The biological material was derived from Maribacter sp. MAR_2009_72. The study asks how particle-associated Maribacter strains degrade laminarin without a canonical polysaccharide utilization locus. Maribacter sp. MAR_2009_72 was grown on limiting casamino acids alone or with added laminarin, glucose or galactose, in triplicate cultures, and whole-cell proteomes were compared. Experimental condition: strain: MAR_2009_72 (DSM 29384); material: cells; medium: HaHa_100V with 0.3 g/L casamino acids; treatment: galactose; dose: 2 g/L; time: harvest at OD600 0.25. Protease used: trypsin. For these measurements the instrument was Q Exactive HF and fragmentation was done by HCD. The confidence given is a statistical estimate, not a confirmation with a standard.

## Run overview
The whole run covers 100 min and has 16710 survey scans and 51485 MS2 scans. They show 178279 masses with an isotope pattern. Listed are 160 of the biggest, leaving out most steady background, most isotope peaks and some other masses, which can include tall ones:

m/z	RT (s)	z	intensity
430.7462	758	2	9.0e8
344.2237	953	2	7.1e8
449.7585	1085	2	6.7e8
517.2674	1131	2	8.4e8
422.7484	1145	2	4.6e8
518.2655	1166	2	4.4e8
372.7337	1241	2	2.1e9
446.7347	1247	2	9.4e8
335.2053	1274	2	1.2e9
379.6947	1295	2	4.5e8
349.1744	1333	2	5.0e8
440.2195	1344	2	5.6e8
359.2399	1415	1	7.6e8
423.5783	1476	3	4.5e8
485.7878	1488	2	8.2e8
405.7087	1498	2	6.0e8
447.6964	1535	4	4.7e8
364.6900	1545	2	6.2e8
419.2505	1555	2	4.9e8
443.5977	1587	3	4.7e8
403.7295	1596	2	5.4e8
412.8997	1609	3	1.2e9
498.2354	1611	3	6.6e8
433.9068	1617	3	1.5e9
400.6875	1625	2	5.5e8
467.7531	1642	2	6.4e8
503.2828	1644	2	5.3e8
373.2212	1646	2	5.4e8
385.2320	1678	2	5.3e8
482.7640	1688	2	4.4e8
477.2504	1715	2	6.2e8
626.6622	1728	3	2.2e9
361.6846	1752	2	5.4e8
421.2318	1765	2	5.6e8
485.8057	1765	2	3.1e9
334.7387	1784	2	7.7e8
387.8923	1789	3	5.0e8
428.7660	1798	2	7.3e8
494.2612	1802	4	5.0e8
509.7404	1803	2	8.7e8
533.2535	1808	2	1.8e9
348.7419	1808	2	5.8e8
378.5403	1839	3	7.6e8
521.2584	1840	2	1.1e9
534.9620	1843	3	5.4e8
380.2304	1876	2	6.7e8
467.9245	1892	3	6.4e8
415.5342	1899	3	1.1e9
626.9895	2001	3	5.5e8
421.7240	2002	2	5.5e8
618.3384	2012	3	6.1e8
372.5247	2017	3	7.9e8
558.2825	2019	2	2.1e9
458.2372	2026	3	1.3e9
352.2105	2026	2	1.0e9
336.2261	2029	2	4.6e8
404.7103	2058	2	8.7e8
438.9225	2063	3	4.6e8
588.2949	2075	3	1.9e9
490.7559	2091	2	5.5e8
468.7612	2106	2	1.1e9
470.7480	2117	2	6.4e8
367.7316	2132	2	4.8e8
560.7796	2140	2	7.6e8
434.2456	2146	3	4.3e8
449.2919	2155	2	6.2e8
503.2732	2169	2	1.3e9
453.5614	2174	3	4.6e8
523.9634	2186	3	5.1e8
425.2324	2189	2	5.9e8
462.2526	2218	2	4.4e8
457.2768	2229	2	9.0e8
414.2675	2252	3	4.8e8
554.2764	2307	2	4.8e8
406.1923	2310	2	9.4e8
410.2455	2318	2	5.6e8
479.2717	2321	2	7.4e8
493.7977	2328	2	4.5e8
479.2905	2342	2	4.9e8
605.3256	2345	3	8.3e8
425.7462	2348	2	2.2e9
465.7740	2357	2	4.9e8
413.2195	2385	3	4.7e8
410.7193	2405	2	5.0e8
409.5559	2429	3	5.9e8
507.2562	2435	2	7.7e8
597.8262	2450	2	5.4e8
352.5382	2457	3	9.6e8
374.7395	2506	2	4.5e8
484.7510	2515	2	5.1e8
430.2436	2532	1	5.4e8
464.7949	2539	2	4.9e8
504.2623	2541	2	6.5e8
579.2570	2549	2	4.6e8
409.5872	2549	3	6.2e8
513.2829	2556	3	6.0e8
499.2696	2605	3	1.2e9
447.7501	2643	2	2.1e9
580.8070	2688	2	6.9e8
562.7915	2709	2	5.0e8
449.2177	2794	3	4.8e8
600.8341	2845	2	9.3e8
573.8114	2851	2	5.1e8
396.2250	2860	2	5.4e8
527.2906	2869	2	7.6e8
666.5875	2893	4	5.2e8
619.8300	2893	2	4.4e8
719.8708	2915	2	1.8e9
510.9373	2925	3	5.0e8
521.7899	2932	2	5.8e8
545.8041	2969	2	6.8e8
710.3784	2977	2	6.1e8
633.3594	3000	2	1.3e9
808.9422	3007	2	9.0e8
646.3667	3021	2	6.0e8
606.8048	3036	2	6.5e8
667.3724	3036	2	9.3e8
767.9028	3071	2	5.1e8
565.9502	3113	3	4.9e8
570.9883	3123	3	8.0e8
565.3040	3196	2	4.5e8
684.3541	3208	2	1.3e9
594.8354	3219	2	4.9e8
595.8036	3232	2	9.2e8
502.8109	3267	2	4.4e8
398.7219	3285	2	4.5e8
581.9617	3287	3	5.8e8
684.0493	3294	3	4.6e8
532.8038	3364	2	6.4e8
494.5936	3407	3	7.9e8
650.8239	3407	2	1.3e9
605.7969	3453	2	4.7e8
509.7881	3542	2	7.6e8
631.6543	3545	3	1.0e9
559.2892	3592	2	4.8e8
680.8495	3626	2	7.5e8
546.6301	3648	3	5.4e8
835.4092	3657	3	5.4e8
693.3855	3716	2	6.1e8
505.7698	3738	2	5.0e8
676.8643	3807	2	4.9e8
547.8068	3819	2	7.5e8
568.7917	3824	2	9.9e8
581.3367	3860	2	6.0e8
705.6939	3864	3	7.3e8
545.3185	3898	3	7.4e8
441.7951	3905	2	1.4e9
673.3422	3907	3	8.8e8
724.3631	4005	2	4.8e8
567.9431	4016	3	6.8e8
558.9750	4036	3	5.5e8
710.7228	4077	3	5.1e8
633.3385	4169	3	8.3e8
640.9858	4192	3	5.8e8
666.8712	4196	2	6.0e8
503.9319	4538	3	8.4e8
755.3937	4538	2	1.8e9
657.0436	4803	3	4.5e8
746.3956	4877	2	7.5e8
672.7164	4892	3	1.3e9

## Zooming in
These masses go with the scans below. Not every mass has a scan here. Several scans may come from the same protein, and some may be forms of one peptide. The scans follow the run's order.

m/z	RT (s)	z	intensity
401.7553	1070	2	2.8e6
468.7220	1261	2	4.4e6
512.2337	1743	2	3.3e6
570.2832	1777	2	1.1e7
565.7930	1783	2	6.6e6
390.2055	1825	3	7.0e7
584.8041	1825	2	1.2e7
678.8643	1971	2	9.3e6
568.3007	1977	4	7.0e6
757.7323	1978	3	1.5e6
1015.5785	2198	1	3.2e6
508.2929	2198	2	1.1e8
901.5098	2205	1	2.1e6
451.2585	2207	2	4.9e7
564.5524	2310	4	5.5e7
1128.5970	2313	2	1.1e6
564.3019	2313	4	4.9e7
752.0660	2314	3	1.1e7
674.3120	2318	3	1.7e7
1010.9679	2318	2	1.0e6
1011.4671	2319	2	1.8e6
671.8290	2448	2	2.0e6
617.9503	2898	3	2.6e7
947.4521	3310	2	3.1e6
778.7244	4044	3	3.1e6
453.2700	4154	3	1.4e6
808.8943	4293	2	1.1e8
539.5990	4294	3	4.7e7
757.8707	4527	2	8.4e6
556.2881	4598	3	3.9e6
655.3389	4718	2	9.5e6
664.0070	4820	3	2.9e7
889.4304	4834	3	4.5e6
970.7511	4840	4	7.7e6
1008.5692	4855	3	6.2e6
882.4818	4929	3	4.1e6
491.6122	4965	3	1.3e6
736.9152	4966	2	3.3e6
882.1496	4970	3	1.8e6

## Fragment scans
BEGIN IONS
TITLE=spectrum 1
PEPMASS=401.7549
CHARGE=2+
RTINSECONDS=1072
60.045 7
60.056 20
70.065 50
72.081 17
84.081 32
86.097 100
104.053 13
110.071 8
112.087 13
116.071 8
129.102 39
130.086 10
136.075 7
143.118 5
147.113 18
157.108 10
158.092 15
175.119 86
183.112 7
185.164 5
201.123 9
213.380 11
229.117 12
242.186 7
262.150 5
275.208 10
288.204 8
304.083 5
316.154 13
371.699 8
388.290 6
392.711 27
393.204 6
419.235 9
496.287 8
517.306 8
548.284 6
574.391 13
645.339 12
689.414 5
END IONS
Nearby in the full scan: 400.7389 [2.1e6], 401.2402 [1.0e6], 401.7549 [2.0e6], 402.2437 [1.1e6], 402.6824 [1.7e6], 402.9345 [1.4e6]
Match: LDVSKLK [0.45]; alternatively IDSLVKK [0.25]
Different peptides fit this precursor.
Fragment matches for the leading candidate: Imm-S 60.05, Imm-V 72.08, Imm-K-17 84.08, Imm-L/I 86.10, y1-18 129.10, y1-17 130.09, y1 147.11, a2 201.12, b2 229.12, y2-18 242.19, y3 388.29, y5 574.39, y6 689.41

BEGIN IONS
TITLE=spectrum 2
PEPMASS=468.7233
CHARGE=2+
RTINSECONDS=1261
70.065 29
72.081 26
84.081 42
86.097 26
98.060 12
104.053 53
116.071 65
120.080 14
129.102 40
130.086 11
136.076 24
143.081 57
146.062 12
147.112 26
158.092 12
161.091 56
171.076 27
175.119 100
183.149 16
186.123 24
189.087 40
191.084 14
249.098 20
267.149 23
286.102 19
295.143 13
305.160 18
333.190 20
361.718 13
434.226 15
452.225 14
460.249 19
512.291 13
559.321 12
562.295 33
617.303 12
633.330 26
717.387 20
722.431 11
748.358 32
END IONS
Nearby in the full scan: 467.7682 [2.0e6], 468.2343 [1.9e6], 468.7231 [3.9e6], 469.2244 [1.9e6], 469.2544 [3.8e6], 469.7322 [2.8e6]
Match: STDAGATWK [0.99]
Fragment matches: Imm-K-17 84.08, y1-18 129.10, y1-17 130.09, y1 147.11, a2 161.09, b2-18 171.08, b2 189.09, b3-18 286.10, y2 333.19, y5 562.30, y6 633.33, y7 748.36

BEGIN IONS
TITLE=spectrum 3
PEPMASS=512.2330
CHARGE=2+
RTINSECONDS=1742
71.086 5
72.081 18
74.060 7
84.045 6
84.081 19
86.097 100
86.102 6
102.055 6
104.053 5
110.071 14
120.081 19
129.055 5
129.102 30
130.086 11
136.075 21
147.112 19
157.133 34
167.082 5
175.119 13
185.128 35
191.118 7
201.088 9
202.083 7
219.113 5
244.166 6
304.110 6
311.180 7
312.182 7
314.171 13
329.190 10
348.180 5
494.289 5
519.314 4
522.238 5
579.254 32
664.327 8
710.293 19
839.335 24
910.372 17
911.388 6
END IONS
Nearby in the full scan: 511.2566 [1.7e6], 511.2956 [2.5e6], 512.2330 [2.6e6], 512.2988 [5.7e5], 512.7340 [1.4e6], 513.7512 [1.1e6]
Match: IAEMGSMER [0.99]
Fragment matches: Imm-E-18 84.05, Imm-L/I 86.10, Imm-E 102.06, Imm-M 104.05, a2 157.13, y1 175.12, b2 185.13, internal-AE 201.09, b3 314.17, y4 522.24, y5 579.25, y6 710.29, y7 839.34, y8 910.37

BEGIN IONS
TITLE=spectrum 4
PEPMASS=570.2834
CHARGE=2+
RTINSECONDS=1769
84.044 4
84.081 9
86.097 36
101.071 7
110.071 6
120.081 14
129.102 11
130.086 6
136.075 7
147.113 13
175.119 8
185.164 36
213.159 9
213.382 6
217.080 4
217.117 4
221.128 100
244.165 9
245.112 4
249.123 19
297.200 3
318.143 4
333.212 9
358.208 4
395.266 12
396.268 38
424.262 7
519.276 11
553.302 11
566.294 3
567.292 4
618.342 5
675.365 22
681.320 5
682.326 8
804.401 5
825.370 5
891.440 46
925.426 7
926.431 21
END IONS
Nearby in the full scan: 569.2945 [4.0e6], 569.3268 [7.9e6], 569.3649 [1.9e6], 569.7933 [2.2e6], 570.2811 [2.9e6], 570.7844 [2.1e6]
Match: TFSEGVGESVK [0.99]
Fragment matches: Imm-E-18 84.04, Imm-K-17 84.08, Imm-F 120.08, y1-18 129.10, y1-17 130.09, y1 147.11, internal-SE 217.08, a2 221.13, b2 249.12, b3-18 318.14, y3 333.21, y5 519.28, y6 618.34, y7 675.37, y8 804.40, y9 891.44

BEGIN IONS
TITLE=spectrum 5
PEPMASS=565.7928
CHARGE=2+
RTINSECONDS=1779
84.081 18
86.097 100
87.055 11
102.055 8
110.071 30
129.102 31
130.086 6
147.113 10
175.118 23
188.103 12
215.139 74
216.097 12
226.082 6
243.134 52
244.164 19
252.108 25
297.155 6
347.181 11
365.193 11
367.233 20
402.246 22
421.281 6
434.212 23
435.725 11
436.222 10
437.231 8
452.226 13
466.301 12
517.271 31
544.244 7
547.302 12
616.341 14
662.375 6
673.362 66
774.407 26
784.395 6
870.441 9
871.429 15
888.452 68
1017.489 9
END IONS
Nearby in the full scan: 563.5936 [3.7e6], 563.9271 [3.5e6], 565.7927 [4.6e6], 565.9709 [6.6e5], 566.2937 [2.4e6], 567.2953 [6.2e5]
Match: LENTGVDNLR [0.99]
Fragment matches: Imm-L/I 86.10, Imm-N 87.06, Imm-E 102.06, y1 175.12, internal-NT-28 188.10, a2 215.14, internal-NT 216.10, b2 243.13, y3 402.25, y8-18^2 435.73, y4 517.27, y5 616.34, y6 673.36, y7 774.41, y8-18 870.44, y8-17 871.43, y8 888.45, y9 1017.49

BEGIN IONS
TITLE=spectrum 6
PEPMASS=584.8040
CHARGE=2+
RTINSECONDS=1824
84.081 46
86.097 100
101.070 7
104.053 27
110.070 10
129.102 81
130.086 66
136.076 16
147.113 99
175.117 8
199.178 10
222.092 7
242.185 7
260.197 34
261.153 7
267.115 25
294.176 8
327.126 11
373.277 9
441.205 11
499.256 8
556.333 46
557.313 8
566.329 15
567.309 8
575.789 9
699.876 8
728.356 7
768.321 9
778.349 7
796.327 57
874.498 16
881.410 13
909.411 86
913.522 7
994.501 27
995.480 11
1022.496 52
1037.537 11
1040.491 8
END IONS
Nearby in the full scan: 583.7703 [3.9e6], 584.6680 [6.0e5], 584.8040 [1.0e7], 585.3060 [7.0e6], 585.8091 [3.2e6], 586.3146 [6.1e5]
Match: MYSREELLK [0.98]
Fragment matches: Imm-K-17 84.08, Imm-L/I 86.10, Imm-M 104.05, y1-18 129.10, y1-17 130.09, Imm-Y 136.08, y1 147.11, y2-18 242.19, y2 260.20, a2 267.12, y3 373.28, b6 796.33, y7 874.50, b7 909.41, a8 994.50, b8 1022.50

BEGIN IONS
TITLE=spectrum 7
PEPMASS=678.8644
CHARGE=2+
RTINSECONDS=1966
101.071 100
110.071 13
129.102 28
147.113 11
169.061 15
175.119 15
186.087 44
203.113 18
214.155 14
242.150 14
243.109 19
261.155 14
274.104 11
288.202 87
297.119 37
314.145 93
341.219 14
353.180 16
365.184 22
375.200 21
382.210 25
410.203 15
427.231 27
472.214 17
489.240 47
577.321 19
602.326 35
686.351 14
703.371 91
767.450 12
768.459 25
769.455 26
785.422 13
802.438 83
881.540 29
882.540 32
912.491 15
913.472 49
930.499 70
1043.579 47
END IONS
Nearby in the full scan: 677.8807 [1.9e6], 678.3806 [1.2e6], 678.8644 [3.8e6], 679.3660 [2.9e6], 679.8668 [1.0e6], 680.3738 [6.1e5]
Match: ANQLQVTLNNNK [0.99]
Protein: Do/DeqQ family serine protease (SAMN05192540_3373, A0A1H4T644, Maribacter dokdonensis)
Fragment matches: Imm-Q 101.07, y1-18 129.10, y1 147.11, b2-17 169.06, b2 186.09, internal-QL-28 214.16, internal-QL 242.15, internal-NQ 243.11, y2 261.16, b3-17 297.12, b3 314.15, internal-LQV 341.22, y3 375.20, b4-17 410.20, b4 427.23, y4-17 472.21, y4 489.24, y10-18^2 577.32, y5 602.33, y6-17 686.35, y6 703.37, y7-17 785.42, y7 802.44, y8-18 912.49, y8-17 913.47, y8 930.50, y9 1043.58

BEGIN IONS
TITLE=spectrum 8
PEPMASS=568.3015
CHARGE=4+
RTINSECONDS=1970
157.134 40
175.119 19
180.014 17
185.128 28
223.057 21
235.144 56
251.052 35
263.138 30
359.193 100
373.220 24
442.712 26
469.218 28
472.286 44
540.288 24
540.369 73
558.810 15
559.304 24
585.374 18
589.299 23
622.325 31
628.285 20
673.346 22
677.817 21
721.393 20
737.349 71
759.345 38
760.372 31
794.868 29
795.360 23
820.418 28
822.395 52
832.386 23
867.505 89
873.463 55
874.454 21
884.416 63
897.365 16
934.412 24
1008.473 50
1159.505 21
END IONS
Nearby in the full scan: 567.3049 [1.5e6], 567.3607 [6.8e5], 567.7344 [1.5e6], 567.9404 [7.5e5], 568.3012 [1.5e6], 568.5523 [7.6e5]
Match: KVVM(ox)DAGDSENLKPGQIVTPR [0.90]
Fragment matches: y1 175.12, y3 373.22, y4 472.29, y5 585.37, b5 589.30, b8 832.39, y8 867.51

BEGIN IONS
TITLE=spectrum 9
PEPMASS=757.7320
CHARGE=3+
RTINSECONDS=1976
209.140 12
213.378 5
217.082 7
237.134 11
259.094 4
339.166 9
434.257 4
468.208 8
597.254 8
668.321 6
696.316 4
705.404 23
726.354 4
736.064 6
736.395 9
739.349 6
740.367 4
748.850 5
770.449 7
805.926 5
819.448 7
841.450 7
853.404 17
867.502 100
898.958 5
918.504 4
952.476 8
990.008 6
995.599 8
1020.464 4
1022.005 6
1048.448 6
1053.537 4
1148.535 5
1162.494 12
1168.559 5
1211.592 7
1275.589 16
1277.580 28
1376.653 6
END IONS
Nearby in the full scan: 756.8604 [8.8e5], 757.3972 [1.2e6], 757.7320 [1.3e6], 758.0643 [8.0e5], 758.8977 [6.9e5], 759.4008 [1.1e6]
Match: KVVM(ox)DAGDSENLKPGQIVTPR selected as M+1 [0.90]
Fragment matches: internal-SE 217.08, y8^2 434.26, p-64^3 736.06, p-64^3 13C 736.40, y7 770.45, y15^2 805.93, y16^2 841.45, y8 867.50, y17^2 898.96, y19-64^2 990.01, y9 995.60, a10 1020.46, y19^2 1022.01, b10 1048.45, b11 1162.49, b12-64 1211.59, b12 1275.59

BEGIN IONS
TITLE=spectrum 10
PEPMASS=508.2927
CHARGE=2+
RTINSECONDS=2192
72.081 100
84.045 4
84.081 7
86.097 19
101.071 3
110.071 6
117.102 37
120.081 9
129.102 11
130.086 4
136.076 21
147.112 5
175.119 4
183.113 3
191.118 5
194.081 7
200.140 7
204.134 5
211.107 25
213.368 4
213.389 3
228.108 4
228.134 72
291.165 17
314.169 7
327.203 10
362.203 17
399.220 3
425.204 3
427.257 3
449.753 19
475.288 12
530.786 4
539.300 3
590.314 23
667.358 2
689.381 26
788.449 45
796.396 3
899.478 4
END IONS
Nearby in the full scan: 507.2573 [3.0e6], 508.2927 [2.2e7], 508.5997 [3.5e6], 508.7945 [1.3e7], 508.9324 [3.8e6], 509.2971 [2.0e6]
Match: VQVVDIASGK [0.99]
Fragment matches: Imm-V 72.08, Imm-Q-17 84.05, Imm-K-17 84.08, Imm-L/I 86.10, Imm-Q 101.07, y1-18 129.10, y1-17 130.09, y1 147.11, a2 200.14, y2 204.13, b2-17 211.11, b2 228.13, y3 291.17, internal-VVD 314.17, b3 327.20, y4 362.20, internal-VDIA 399.22, internal-VVDI 427.26, y9-18^2 449.75, y5 475.29, y6 590.31, y7 689.38, y8 788.45, y9-17 899.48

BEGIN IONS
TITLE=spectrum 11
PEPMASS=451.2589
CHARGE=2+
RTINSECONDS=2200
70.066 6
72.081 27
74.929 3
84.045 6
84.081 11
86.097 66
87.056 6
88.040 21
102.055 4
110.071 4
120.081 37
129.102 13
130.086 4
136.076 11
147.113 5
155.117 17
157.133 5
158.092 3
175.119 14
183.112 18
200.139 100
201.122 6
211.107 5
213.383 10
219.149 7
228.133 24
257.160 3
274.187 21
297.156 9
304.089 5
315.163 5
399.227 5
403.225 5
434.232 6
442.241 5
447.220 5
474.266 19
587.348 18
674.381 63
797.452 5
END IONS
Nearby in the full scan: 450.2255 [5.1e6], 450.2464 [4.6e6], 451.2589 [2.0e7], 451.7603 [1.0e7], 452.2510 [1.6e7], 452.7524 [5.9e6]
Match: NLSLAEVR [0.99]
Fragment matches: Imm-V 72.08, Imm-E-18 84.05, Imm-L/I 86.10, a1 87.06, Imm-E 102.06, y1-17 158.09, y1 175.12, internal-LS-18 183.11, a2 200.14, internal-LS 201.12, b2-17 211.11, b2 228.13, y2-17 257.16, y2 274.19, b3-18 297.16, b3 315.16, y3 403.23, y4 474.27, y5 587.35, y6 674.38

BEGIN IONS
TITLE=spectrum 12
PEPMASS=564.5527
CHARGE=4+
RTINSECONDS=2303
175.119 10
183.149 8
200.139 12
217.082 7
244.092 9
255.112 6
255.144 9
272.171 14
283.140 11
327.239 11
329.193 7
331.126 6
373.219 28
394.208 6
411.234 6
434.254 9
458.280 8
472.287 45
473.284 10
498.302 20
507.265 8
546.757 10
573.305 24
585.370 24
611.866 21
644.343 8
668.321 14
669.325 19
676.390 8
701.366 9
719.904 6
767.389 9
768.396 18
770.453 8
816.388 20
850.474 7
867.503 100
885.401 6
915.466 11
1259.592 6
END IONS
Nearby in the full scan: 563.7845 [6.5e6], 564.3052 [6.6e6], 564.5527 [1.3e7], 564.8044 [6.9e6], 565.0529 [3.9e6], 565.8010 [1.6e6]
Match: KVVMDAGDSENLKPGQIVTPR selected as M+1 [0.99]
Fragment matches: y1 175.12, internal-SE 217.08, internal-EN 244.09, y2-17 255.14, y2 272.17, internal-PGQ 283.14, b3 327.24, internal-SEN 331.13, y3 373.22, internal-KPGQ 411.23, y8^2 434.25, b4 458.28, y4 472.29, y9^2 498.30, b5 573.31, y5 585.37, y11^2 611.87, b6 644.34, y12^2 676.39, b7 701.37, y13^2 719.90, y7 770.45, b8 816.39, y8-17 850.47, y8 867.50, b12 1259.59

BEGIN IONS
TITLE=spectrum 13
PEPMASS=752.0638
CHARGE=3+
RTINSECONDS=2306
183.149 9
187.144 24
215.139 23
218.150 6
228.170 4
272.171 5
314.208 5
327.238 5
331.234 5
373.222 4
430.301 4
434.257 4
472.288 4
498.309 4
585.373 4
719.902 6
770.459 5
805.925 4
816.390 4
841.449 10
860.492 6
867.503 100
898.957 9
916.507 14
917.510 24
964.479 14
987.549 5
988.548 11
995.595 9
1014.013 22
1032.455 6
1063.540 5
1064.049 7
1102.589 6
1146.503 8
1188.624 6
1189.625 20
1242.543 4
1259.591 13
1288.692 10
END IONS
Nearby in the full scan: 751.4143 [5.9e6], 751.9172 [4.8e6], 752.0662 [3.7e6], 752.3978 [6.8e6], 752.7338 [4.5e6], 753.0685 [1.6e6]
Against scan 8, this peptide measures about 16.01 Da lighter. The peaks in common include scan 8's y3, y4, y5 and y8. Moved by the same mass: that scan's b8 to 816.39.
Match: KVVMDAGDSENLKPGQIVTPR [0.99]
Fragment matches: b2 228.17, y2 272.17, b3 327.24, y3 373.22, y8^2 434.26, y4 472.29, y9^2 498.31, y5 585.37, y13^2 719.90, y7 770.46, y15^2 805.93, b8 816.39, y16^2 841.45, y8 867.50, y17^2 898.96, y18^2 964.48, y9 995.60, y19^2 1014.01, b10 1032.46, y20^2 1063.54, y20^2 13C 1064.05, b11 1146.50, b12 1259.59
Probably mixed in: TIVSNAGGEGSVVIAK [z=2] - b2 215.14, y2 218.15, b3 314.21, y3 331.23, y4 430.30, y10 916.51, y11 987.55, y13 1188.62

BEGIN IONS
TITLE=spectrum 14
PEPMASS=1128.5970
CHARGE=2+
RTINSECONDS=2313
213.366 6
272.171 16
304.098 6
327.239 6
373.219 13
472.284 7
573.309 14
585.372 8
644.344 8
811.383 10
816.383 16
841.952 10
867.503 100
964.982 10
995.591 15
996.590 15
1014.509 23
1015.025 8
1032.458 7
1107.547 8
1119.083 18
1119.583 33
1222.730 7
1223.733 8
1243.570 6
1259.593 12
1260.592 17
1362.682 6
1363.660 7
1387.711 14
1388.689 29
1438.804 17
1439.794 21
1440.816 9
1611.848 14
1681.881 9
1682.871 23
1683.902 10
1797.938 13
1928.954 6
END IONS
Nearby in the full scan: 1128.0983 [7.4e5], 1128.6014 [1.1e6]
Match: KVVMDAGDSENLKPGQIVTPR selected as M+2 [0.70]; alternatively KVVMDAGDSEN(deam)LKPGQIVTPR selected as M+1 [0.30]
The 1 Da shift has two readings: isotope or deamidation.
Fragment matches for the leading candidate: y2 272.17, b3 327.24, y3 373.22, y4 472.28, b5 573.31, y5 585.37, b6 644.34, b8 816.38, y8 867.50, y9 995.59, y9 13C 996.59, b10 1032.46, p-17^2 1119.08, p-17^2 13C 1119.58, y11 1222.73, y11 13C 1223.73, b12 1259.59, b12 13C 1260.59, y13 1438.80, y16 1681.88, y16 13C 1682.87

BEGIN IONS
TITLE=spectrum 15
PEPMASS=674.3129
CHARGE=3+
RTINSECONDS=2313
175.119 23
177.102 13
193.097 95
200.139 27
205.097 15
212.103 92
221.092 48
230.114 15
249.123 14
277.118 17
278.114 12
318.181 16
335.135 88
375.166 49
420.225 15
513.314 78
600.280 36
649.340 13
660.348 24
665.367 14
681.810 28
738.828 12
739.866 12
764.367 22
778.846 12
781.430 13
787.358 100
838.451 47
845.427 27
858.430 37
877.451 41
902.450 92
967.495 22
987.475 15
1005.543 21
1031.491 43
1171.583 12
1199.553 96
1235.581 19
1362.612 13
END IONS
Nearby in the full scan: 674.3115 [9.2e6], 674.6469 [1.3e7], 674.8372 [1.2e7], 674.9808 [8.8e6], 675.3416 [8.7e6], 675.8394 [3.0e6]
Match: GYNLPNYPDEPKNDQEK [0.99]
Fragment matches: a2 193.10, internal-PN 212.10, b2 221.09, internal-YN 278.11, b3 335.14, internal-PNY 375.17, y10^2 600.28, y11^2 681.81, y12^2 738.83, y13-17^2 778.85, y13^2 787.36, y7 858.43, y8 987.48, y10 1199.55, y11 1362.61
Probably mixed in: IGFEGGQM(ox)PLQR [z=2] - y1 175.12, b3 318.18, y4 513.31, y5 660.35, y7 845.43, y8 902.45, y9 1031.49, y11 1235.58

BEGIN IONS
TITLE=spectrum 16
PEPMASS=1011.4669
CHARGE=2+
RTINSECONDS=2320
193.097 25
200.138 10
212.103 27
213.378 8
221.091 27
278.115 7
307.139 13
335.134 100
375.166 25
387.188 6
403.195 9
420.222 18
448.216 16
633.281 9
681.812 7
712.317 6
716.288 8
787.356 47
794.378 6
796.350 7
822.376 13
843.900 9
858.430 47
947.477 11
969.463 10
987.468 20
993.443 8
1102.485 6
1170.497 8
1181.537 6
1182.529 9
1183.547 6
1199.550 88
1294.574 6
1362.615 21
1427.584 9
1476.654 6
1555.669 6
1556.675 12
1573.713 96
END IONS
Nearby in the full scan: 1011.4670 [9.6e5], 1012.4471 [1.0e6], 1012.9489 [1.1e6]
Match: GYNLPNYPDEPKNDQEK selected as M+1 [0.99]
Fragment matches: a2 193.10, internal-PN 212.10, b2 221.09, internal-YN 278.12, a3 307.14, b3 335.13, internal-PNY 375.17, y3-17 387.19, a4 420.22, b4 448.22, y5 633.28, y11^2 681.81, internal-PNYPDE 716.29, y13^2 787.36, a7 794.38, b7 822.38, y14^2 843.90, y7 858.43, y8-18 969.46, y8 987.47, y9 1102.49, y10-18 1181.54, y10-17 1182.53, y10 1199.55, y11 1362.62, y12 1476.65, y13-17 1556.68, y13 1573.71

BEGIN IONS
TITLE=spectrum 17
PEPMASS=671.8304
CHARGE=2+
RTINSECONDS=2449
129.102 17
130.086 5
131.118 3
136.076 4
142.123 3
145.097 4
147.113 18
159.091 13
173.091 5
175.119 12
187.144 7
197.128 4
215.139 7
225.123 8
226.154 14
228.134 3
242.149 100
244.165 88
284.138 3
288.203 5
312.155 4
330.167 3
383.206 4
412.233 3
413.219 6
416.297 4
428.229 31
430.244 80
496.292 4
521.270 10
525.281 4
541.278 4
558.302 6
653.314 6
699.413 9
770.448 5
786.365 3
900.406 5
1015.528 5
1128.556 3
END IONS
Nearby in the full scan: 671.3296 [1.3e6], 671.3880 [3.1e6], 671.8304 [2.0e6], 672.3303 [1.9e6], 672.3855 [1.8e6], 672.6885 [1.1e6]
Match: LTDLDNYTM(ox)LK [0.75]
Protein: Por secretion system C-terminal sorting domain-containing protein (SAMN05192540_2008, A0A1H4NNU6, Maribacter dokdonensis), if the peptide is right
Fragment matches: y1-18 129.10, y1-17 130.09, Imm-Y 136.08, y1 147.11, a2 187.14, b2-18 197.13, b2 215.14, b3-18 312.16, b3 330.17, y7 900.41

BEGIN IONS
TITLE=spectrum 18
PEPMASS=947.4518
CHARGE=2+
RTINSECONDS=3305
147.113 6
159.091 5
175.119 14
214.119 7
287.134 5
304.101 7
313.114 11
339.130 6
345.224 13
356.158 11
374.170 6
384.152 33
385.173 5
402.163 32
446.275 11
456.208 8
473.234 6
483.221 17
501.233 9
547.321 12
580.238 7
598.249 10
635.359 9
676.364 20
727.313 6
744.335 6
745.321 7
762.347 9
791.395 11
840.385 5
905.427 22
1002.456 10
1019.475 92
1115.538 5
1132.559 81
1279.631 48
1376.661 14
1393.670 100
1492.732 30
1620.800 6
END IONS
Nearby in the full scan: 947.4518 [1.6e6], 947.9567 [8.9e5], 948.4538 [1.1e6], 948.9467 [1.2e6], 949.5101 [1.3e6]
Match: DGTGAVNFINNDETTGIR [0.99]
Fragment matches: y1 175.12, internal-VN 214.12, internal-GTGA 287.13, b4-18 313.11, y3 345.22, a5 374.17, b5-18 384.15, b5 402.16, y4 446.28, a6 473.23, b6-18 483.22, b6 501.23, y5 547.32, b7-17 598.25, y6 676.36, b8-18 744.34, b8-17 745.32, b8 762.35, y7 791.40, y8 905.43, y9-17 1002.46, y9 1019.48, y10-17 1115.54, y10 1132.56, y11 1279.63, y12-17 1376.66, y12 1393.67, y13 1492.73, y15 1620.80

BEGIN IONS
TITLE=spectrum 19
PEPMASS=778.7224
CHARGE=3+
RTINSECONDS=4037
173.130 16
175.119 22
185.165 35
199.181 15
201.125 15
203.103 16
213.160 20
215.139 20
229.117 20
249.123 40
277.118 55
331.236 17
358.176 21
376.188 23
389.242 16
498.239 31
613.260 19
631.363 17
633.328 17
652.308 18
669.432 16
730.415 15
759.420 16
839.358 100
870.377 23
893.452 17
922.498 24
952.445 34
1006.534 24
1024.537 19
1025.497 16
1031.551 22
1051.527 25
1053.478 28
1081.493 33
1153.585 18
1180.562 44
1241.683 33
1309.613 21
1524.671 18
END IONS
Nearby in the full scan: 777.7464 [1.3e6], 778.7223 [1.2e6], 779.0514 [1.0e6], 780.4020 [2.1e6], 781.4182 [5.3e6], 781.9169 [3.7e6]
Match: SGGGITHLSTLEEEYQELLEK selected as M+1 [0.90]
Fragment matches: y3 389.24, y5 631.36, y6 759.42, b10-18 893.45, y7 922.50, b11-18 1006.53, b11 1024.54, y8 1051.53, b12 1153.59, y9 1180.56, y10 1309.61

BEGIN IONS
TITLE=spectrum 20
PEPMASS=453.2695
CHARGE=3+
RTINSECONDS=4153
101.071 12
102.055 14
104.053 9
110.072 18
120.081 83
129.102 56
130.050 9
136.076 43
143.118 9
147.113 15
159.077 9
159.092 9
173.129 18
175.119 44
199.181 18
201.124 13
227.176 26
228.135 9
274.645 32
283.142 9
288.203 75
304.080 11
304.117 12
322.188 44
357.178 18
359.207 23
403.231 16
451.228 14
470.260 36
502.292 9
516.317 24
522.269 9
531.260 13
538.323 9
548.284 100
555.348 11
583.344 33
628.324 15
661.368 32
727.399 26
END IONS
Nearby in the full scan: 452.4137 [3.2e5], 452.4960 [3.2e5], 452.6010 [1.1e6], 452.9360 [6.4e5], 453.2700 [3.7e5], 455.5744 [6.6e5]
Match: IIENIILPEFR selected as M+1 [0.90]; alternatively IIEQVILPEFR selected as M+1 [0.10]
Different peptides fit this precursor.
Fragment matches for the leading candidate: Imm-E 102.06, Imm-F 120.08, y1 175.12, a2 199.18, b2 227.18, internal-NI 228.14, y4^2 274.65, y2 322.19, internal-IEN 357.18, y3 451.23, b4 470.26, y4-17 531.26, y4 548.28, a5 555.35, b5 583.34, y5 661.37

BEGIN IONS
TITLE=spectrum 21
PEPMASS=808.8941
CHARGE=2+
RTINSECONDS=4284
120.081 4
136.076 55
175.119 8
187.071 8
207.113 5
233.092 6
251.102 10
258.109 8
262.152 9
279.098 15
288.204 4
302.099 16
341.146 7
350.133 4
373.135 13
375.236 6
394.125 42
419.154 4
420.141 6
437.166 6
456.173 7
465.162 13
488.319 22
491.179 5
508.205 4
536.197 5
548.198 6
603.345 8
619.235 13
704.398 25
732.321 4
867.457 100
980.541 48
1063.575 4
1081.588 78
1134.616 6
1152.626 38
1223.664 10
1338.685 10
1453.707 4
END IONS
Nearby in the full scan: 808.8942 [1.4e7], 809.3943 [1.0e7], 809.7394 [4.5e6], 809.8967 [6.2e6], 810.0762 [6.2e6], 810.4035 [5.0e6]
Match: YDDAATIYTDLISR [0.99]
Fragment matches: Imm-Y 136.08, y1 175.12, internal-DA 187.07, a2 251.10, internal-DAA 258.11, y2 262.15, b2 279.10, internal-DDA 302.10, internal-DDAA 373.14, y3 375.24, b3 394.13, a4 437.17, b4 465.16, y4 488.32, a5 508.21, b5 536.20, y5 603.35, b6-18 619.24, y6 704.40, b7-18 732.32, y7 867.46, y8 980.54, y9-18 1063.58, y9 1081.59, y10-18 1134.62, y10 1152.63, y11 1223.66, y12 1338.69, y13 1453.71

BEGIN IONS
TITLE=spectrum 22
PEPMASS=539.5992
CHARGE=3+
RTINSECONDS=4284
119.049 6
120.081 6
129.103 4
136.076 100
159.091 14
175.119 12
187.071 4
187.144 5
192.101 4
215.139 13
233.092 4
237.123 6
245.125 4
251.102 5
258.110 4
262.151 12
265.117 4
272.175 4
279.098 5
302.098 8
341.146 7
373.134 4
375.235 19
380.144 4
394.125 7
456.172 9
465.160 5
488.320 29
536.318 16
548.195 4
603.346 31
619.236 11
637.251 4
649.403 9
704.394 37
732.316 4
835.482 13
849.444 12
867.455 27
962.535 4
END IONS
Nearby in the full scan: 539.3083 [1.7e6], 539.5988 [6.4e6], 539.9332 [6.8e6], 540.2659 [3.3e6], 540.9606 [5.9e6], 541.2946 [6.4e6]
The same neutral mass as scan 21, in a different charge state and at about the same time. The peaks in common include that scan's b4, y1, y2, y3, y4, y5, y6 and y7.
Match: YDDAATIYTDLISR [0.99]
Fragment matches: Imm-Y 136.08, y1 175.12, internal-DA 187.07, internal-TI-28 187.14, internal-TI 215.14, internal-YT-28 237.12, y2-17 245.13, a2 251.10, internal-DAA 258.11, y2 262.15, internal-YT 265.12, b2 279.10, internal-DDA 302.10, internal-DDAA 373.13, y3 375.24, internal-YTD 380.14, b3 394.13, b4 465.16, y4 488.32, y5 603.35, b6-18 619.24, b6 637.25, y6 704.39, b7-18 732.32, y7-18 849.44, y7 867.46, y8-18 962.54

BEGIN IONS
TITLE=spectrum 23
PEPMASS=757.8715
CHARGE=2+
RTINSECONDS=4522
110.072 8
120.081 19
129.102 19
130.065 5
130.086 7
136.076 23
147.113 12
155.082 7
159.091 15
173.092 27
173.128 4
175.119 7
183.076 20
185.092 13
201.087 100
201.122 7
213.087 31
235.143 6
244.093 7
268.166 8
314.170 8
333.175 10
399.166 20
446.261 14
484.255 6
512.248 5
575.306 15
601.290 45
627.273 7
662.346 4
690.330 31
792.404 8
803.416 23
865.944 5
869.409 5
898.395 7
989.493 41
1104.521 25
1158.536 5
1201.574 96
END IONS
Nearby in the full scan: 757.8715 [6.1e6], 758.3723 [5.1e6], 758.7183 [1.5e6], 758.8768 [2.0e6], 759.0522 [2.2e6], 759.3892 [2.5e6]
Match: EAIPDWIDELGEK [0.99]
Fragment matches: y1-18 129.10, y1-17 130.09, y1 147.11, Imm-W 159.09, a2 173.09, b2-18 183.08, internal-PD-28 185.09, b2 201.09, internal-PD 213.09, b3 314.17, y3 333.18, internal-PDW 399.17, y4 446.26, internal-IPDW 512.25, y5 575.31, y10^2 601.29, internal-PDWID 627.27, y6 690.33, y7 803.42, y8 989.49, y9 1104.52, y10 1201.57

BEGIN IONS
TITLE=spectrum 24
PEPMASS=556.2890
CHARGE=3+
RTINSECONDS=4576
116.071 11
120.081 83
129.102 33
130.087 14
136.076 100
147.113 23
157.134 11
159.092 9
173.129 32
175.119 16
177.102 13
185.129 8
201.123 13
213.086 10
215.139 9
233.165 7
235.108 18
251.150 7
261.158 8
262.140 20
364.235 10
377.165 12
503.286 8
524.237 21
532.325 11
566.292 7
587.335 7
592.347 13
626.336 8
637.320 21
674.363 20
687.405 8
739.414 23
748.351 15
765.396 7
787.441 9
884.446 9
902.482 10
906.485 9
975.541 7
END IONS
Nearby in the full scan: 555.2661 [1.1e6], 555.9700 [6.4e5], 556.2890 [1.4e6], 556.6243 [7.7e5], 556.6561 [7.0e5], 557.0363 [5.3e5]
Match: IIHIDFYQLFDDK [0.99]
Protein: Large ribosomal subunit protein bL25 (rplY, A0A1H4M6E2, Maribacter dokdonensis)
Fragment matches: Imm-F 120.08, y1-18 129.10, y1-17 130.09, Imm-Y 136.08, y1 147.11, internal-LF-28 233.17, internal-IH 251.15, internal-LF 261.16, y2 262.14, b3 364.24, y3 377.17, y4 524.24, b5 592.35, y5 637.32, b6 739.41, y6-17 748.35, b7 902.48

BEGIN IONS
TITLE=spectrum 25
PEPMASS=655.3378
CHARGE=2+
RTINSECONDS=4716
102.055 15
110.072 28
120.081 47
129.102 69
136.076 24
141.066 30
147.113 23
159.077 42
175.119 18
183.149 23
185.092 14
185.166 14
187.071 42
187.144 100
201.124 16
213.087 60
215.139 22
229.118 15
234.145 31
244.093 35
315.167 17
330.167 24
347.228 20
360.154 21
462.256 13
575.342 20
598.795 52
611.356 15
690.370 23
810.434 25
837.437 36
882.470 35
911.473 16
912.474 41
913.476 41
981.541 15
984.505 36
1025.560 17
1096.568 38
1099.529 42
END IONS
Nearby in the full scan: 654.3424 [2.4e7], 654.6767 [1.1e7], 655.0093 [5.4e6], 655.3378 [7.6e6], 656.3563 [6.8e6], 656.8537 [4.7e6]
Match: LPDFFDIDISK [0.99]
Protein: Large ribosomal subunit protein bL25 (rplY, A0A1H4M6E2, Maribacter dokdonensis)
Fragment matches: Imm-F 120.08, y1-18 129.10, y1 147.11, a2 183.15, y2 234.15, y3 347.23, internal-PDF 360.15, y4 462.26, y5 575.34, y10^2 598.80, y6 690.37, y7 837.44, y8 984.51, y9 1099.53
Probably mixed in: TIDVGVDFGLFK [z=2] - b2 215.14, b3 330.17, y5 611.36, y8 882.47, y9 981.54, y10 1096.57

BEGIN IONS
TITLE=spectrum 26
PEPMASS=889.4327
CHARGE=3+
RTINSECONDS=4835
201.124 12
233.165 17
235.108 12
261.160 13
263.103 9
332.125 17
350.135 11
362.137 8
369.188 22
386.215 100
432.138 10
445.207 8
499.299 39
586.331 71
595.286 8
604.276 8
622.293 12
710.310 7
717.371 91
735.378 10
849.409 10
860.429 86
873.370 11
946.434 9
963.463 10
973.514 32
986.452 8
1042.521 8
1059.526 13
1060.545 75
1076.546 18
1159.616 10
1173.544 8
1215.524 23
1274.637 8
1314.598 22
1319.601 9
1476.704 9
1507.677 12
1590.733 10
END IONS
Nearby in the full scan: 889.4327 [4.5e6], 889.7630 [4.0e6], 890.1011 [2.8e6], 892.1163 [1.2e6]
Match: unidentified

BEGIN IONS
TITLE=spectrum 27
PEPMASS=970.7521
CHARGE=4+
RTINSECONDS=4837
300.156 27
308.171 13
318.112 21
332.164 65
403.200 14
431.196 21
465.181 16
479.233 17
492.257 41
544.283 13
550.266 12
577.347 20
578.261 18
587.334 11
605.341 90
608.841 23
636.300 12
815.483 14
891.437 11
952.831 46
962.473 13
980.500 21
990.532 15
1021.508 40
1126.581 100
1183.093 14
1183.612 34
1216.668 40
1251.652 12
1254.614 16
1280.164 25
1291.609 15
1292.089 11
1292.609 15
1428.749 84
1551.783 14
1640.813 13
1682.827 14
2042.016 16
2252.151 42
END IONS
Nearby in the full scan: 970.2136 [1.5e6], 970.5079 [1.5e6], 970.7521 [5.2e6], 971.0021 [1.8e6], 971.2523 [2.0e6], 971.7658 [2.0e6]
Match: TMVFMADLIPTVGHIPLPYVMGYDTRPLLTMQEK selected as M+2 [0.90]
Fragment matches: internal-ADL 300.16, internal-GHI 308.17, internal-MAD 318.11, b3 332.16, internal-MADL 431.20, internal-FMAD 465.18, b4 479.23, internal-PTVGH 492.26, internal-PTVGHI 605.34, y10^2 608.84, y5 636.30, y25^3 952.83, y26^3 990.53, y17^2 1021.51, y19^2 1126.58, b22-18^2 1183.61, y10 1216.67, y21^2 1251.65, y22^2 1280.16, y25^2 1428.75, y13 1551.78, y14 1682.83, y17 2042.02, y19 2252.15

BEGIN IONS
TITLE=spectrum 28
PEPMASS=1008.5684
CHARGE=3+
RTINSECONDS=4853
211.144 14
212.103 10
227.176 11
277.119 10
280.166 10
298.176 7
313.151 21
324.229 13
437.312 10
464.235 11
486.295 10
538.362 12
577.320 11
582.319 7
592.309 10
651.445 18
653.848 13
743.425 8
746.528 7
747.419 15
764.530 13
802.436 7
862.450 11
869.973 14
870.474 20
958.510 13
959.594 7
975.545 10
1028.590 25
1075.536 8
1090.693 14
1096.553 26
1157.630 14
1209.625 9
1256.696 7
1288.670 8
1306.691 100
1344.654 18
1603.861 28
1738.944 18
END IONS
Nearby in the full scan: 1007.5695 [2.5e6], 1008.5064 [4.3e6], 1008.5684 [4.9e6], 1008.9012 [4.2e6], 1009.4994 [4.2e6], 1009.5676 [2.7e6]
Match: unidentified

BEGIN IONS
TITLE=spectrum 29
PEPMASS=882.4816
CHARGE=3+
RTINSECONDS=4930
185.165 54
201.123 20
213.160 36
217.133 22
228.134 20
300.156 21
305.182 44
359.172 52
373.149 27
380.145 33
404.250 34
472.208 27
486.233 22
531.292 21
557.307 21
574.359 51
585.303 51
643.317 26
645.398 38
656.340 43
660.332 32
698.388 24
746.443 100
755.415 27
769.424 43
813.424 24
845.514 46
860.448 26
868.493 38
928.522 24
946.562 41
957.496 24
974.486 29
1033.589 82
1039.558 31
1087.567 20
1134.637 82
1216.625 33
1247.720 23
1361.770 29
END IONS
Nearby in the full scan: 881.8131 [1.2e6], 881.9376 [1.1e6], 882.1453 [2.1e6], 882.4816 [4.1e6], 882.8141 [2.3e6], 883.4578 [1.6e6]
Match: IGEWVLAVGNPFNLTSTVTAGIVSAK selected as M+1 [0.95]
Protein: Do/DeqQ family serine protease (SAMN05192540_3373, A0A1H4T644, Maribacter dokdonensis)
Fragment matches: internal-VL-28 185.17, y2-17 201.12, internal-VL 213.16, internal-NL 228.13, b3 300.16, y3 305.18, internal-NPF 359.17, internal-GEW 373.15, y4 404.25, b4 486.23, a5 557.31, y6 574.36, b5 585.30, y7 645.40, internal-PFNLTS 660.33, b6 698.39, y8 746.44, b7 769.42, y9 845.51, b8 868.49, y10 946.56, y11 1033.59, b10 1039.56, y12 1134.64, y13 1247.72, y14 1361.77

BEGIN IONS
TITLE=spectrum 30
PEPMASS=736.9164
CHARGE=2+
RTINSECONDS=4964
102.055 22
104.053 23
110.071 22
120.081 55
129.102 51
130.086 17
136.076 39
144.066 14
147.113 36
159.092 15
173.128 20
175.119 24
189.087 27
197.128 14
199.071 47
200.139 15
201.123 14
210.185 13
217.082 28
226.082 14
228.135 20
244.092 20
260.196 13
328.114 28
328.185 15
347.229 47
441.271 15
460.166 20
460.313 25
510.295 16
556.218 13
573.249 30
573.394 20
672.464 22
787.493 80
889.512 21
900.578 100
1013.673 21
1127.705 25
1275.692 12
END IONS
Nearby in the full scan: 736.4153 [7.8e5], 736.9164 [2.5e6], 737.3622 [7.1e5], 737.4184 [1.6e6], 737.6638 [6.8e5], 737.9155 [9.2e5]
Match: DTENLIDVLISLK [0.99]
Fragment matches: Imm-E 102.06, y1-18 129.10, y1-17 130.09, y1 147.11, internal-IS-28 173.13, a2 189.09, b2-18 199.07, internal-NL-28 200.14, internal-IS 201.12, b2 217.08, internal-EN-18 226.08, internal-NL 228.14, internal-EN 244.09, y2 260.20, b3-18 328.11, internal-IDV 328.19, y3 347.23, internal-LIDV 441.27, b4 460.17, y4 460.31, b5-17 556.22, b5 573.25, y5 573.39, y6 672.46, y7 787.49, y8 900.58, y9 1013.67, y10 1127.71

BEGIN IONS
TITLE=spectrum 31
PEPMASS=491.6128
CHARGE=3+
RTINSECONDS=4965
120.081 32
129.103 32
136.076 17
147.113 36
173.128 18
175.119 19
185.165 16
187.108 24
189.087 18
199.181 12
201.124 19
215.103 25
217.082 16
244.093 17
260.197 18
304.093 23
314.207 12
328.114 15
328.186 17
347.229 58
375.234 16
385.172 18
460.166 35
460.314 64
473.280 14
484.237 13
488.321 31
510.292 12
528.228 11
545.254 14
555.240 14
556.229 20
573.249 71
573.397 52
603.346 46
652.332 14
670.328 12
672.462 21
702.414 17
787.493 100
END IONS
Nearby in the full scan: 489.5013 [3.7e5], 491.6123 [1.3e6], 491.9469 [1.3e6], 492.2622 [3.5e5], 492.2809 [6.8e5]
The same neutral mass as scan 30, in a different charge state and at about the same time. Recurring here: scan 30's b5, y1, y2, y3, y4, y5, y6 and y7.
Match: DTENLIDVLISLK [0.99]
Fragment matches: y1-18 129.10, y1 147.11, internal-IS-28 173.13, internal-DV-28 187.11, a2 189.09, internal-IS 201.12, internal-DV 215.10, b2 217.08, internal-EN 244.09, y2 260.20, internal-LIS 314.21, b3-18 328.11, internal-IDV 328.19, y3 347.23, b4 460.17, y4 460.31, a5 545.25, b5-18 555.24, b5-17 556.23, b5 573.25, y5 573.40, y6 672.46, y7 787.49

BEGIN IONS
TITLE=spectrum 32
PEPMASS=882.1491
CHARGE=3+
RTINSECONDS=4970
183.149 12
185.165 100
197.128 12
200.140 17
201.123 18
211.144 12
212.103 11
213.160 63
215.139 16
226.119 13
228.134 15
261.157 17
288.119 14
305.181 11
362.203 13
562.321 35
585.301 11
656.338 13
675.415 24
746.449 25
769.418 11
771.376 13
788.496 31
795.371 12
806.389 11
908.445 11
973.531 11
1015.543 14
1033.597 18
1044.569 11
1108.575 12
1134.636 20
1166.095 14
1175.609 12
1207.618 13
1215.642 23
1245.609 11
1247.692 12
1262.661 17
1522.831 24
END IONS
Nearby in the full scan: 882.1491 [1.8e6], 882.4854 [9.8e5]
Match: IGEWVLAVGNPFNLTSTVTAGIVSAK [0.60]
Protein: Do/DeqQ family serine protease (SAMN05192540_3373, A0A1H4T644, Maribacter dokdonensis), if the peptide is right
Fragment matches: y2-18 200.14, y2-17 201.12, y3 305.18, b5 585.30, y8 746.45, b7 769.42, y11 1033.60, y12 1134.64

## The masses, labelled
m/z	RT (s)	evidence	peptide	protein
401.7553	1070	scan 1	LDVSKLK (only a guess)	-
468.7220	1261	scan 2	STDAGATWK	-
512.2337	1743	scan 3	IAEMGSMER	-
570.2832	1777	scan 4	TFSEGVGESVK	-
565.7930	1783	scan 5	LENTGVDNLR	-
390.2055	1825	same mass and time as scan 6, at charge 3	MYSREELLK	-
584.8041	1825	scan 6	MYSREELLK	-
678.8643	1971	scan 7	ANQLQVTLNNNK	Do/DeqQ family serine protease (A0A1H4T644)
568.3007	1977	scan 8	KVVM(ox)DAGDSENLKPGQIVTPR	-
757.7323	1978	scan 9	KVVM(ox)DAGDSENLKPGQIVTPR selected as M+1	-
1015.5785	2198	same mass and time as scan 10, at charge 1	VQVVDIASGK	-
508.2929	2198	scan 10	VQVVDIASGK	-
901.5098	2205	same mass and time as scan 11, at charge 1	NLSLAEVR	-
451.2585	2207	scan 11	NLSLAEVR	-
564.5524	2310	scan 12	KVVMDAGDSENLKPGQIVTPR selected as M+1	-
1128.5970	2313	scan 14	KVVMDAGDSENLKPGQIVTPR selected as M+2 (uncertain)	-
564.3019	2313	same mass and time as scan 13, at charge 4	KVVMDAGDSENLKPGQIVTPR	-
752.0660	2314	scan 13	KVVMDAGDSENLKPGQIVTPR	-
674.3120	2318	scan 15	GYNLPNYPDEPKNDQEK	-
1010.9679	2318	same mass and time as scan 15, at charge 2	GYNLPNYPDEPKNDQEK	-
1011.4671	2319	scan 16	GYNLPNYPDEPKNDQEK selected as M+1	-
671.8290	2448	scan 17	LTDLDNYTM(ox)LK (uncertain)	Por secretion system C-terminal sorting domain-containing protein (A0A1H4NNU6), if the peptide is right
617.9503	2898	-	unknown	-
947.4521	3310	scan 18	DGTGAVNFINNDETTGIR	-
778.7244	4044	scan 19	SGGGITHLSTLEEEYQELLEK selected as M+1	-
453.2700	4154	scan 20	IIENIILPEFR selected as M+1	-
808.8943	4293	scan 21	YDDAATIYTDLISR	-
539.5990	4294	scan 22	YDDAATIYTDLISR	-
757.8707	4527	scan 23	EAIPDWIDELGEK	-
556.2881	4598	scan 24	IIHIDFYQLFDDK	rplY
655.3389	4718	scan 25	LPDFFDIDISK	rplY
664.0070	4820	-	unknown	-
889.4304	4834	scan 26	unknown	-
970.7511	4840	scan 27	TMVFMADLIPTVGHIPLPYVMGYDTRPLLTMQEK selected as M+2	-
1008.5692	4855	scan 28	unknown	-
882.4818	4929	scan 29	IGEWVLAVGNPFNLTSTVTAGIVSAK selected as M+1	Do/DeqQ family serine protease (A0A1H4T644)
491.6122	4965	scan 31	DTENLIDVLISLK	-
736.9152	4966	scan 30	DTENLIDVLISLK	-
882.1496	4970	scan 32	IGEWVLAVGNPFNLTSTVTAGIVSAK (uncertain)	Do/DeqQ family serine protease (A0A1H4T644), if the peptide is right

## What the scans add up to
- Scans 7 and 29: 2 peptides of Do/DeqQ family serine protease (SAMN05192540_3373, A0A1H4T644, Maribacter dokdonensis). These scans cover residues 127-138 and 177-202 of its 463 residues. Scan 32 may belong here too.
- Scans 24 and 25: 2 peptides of Large ribosomal subunit protein bL25 (rplY, A0A1H4M6E2, Maribacter dokdonensis). These scans cover residues 86-98 and 137-147 of its 209 residues.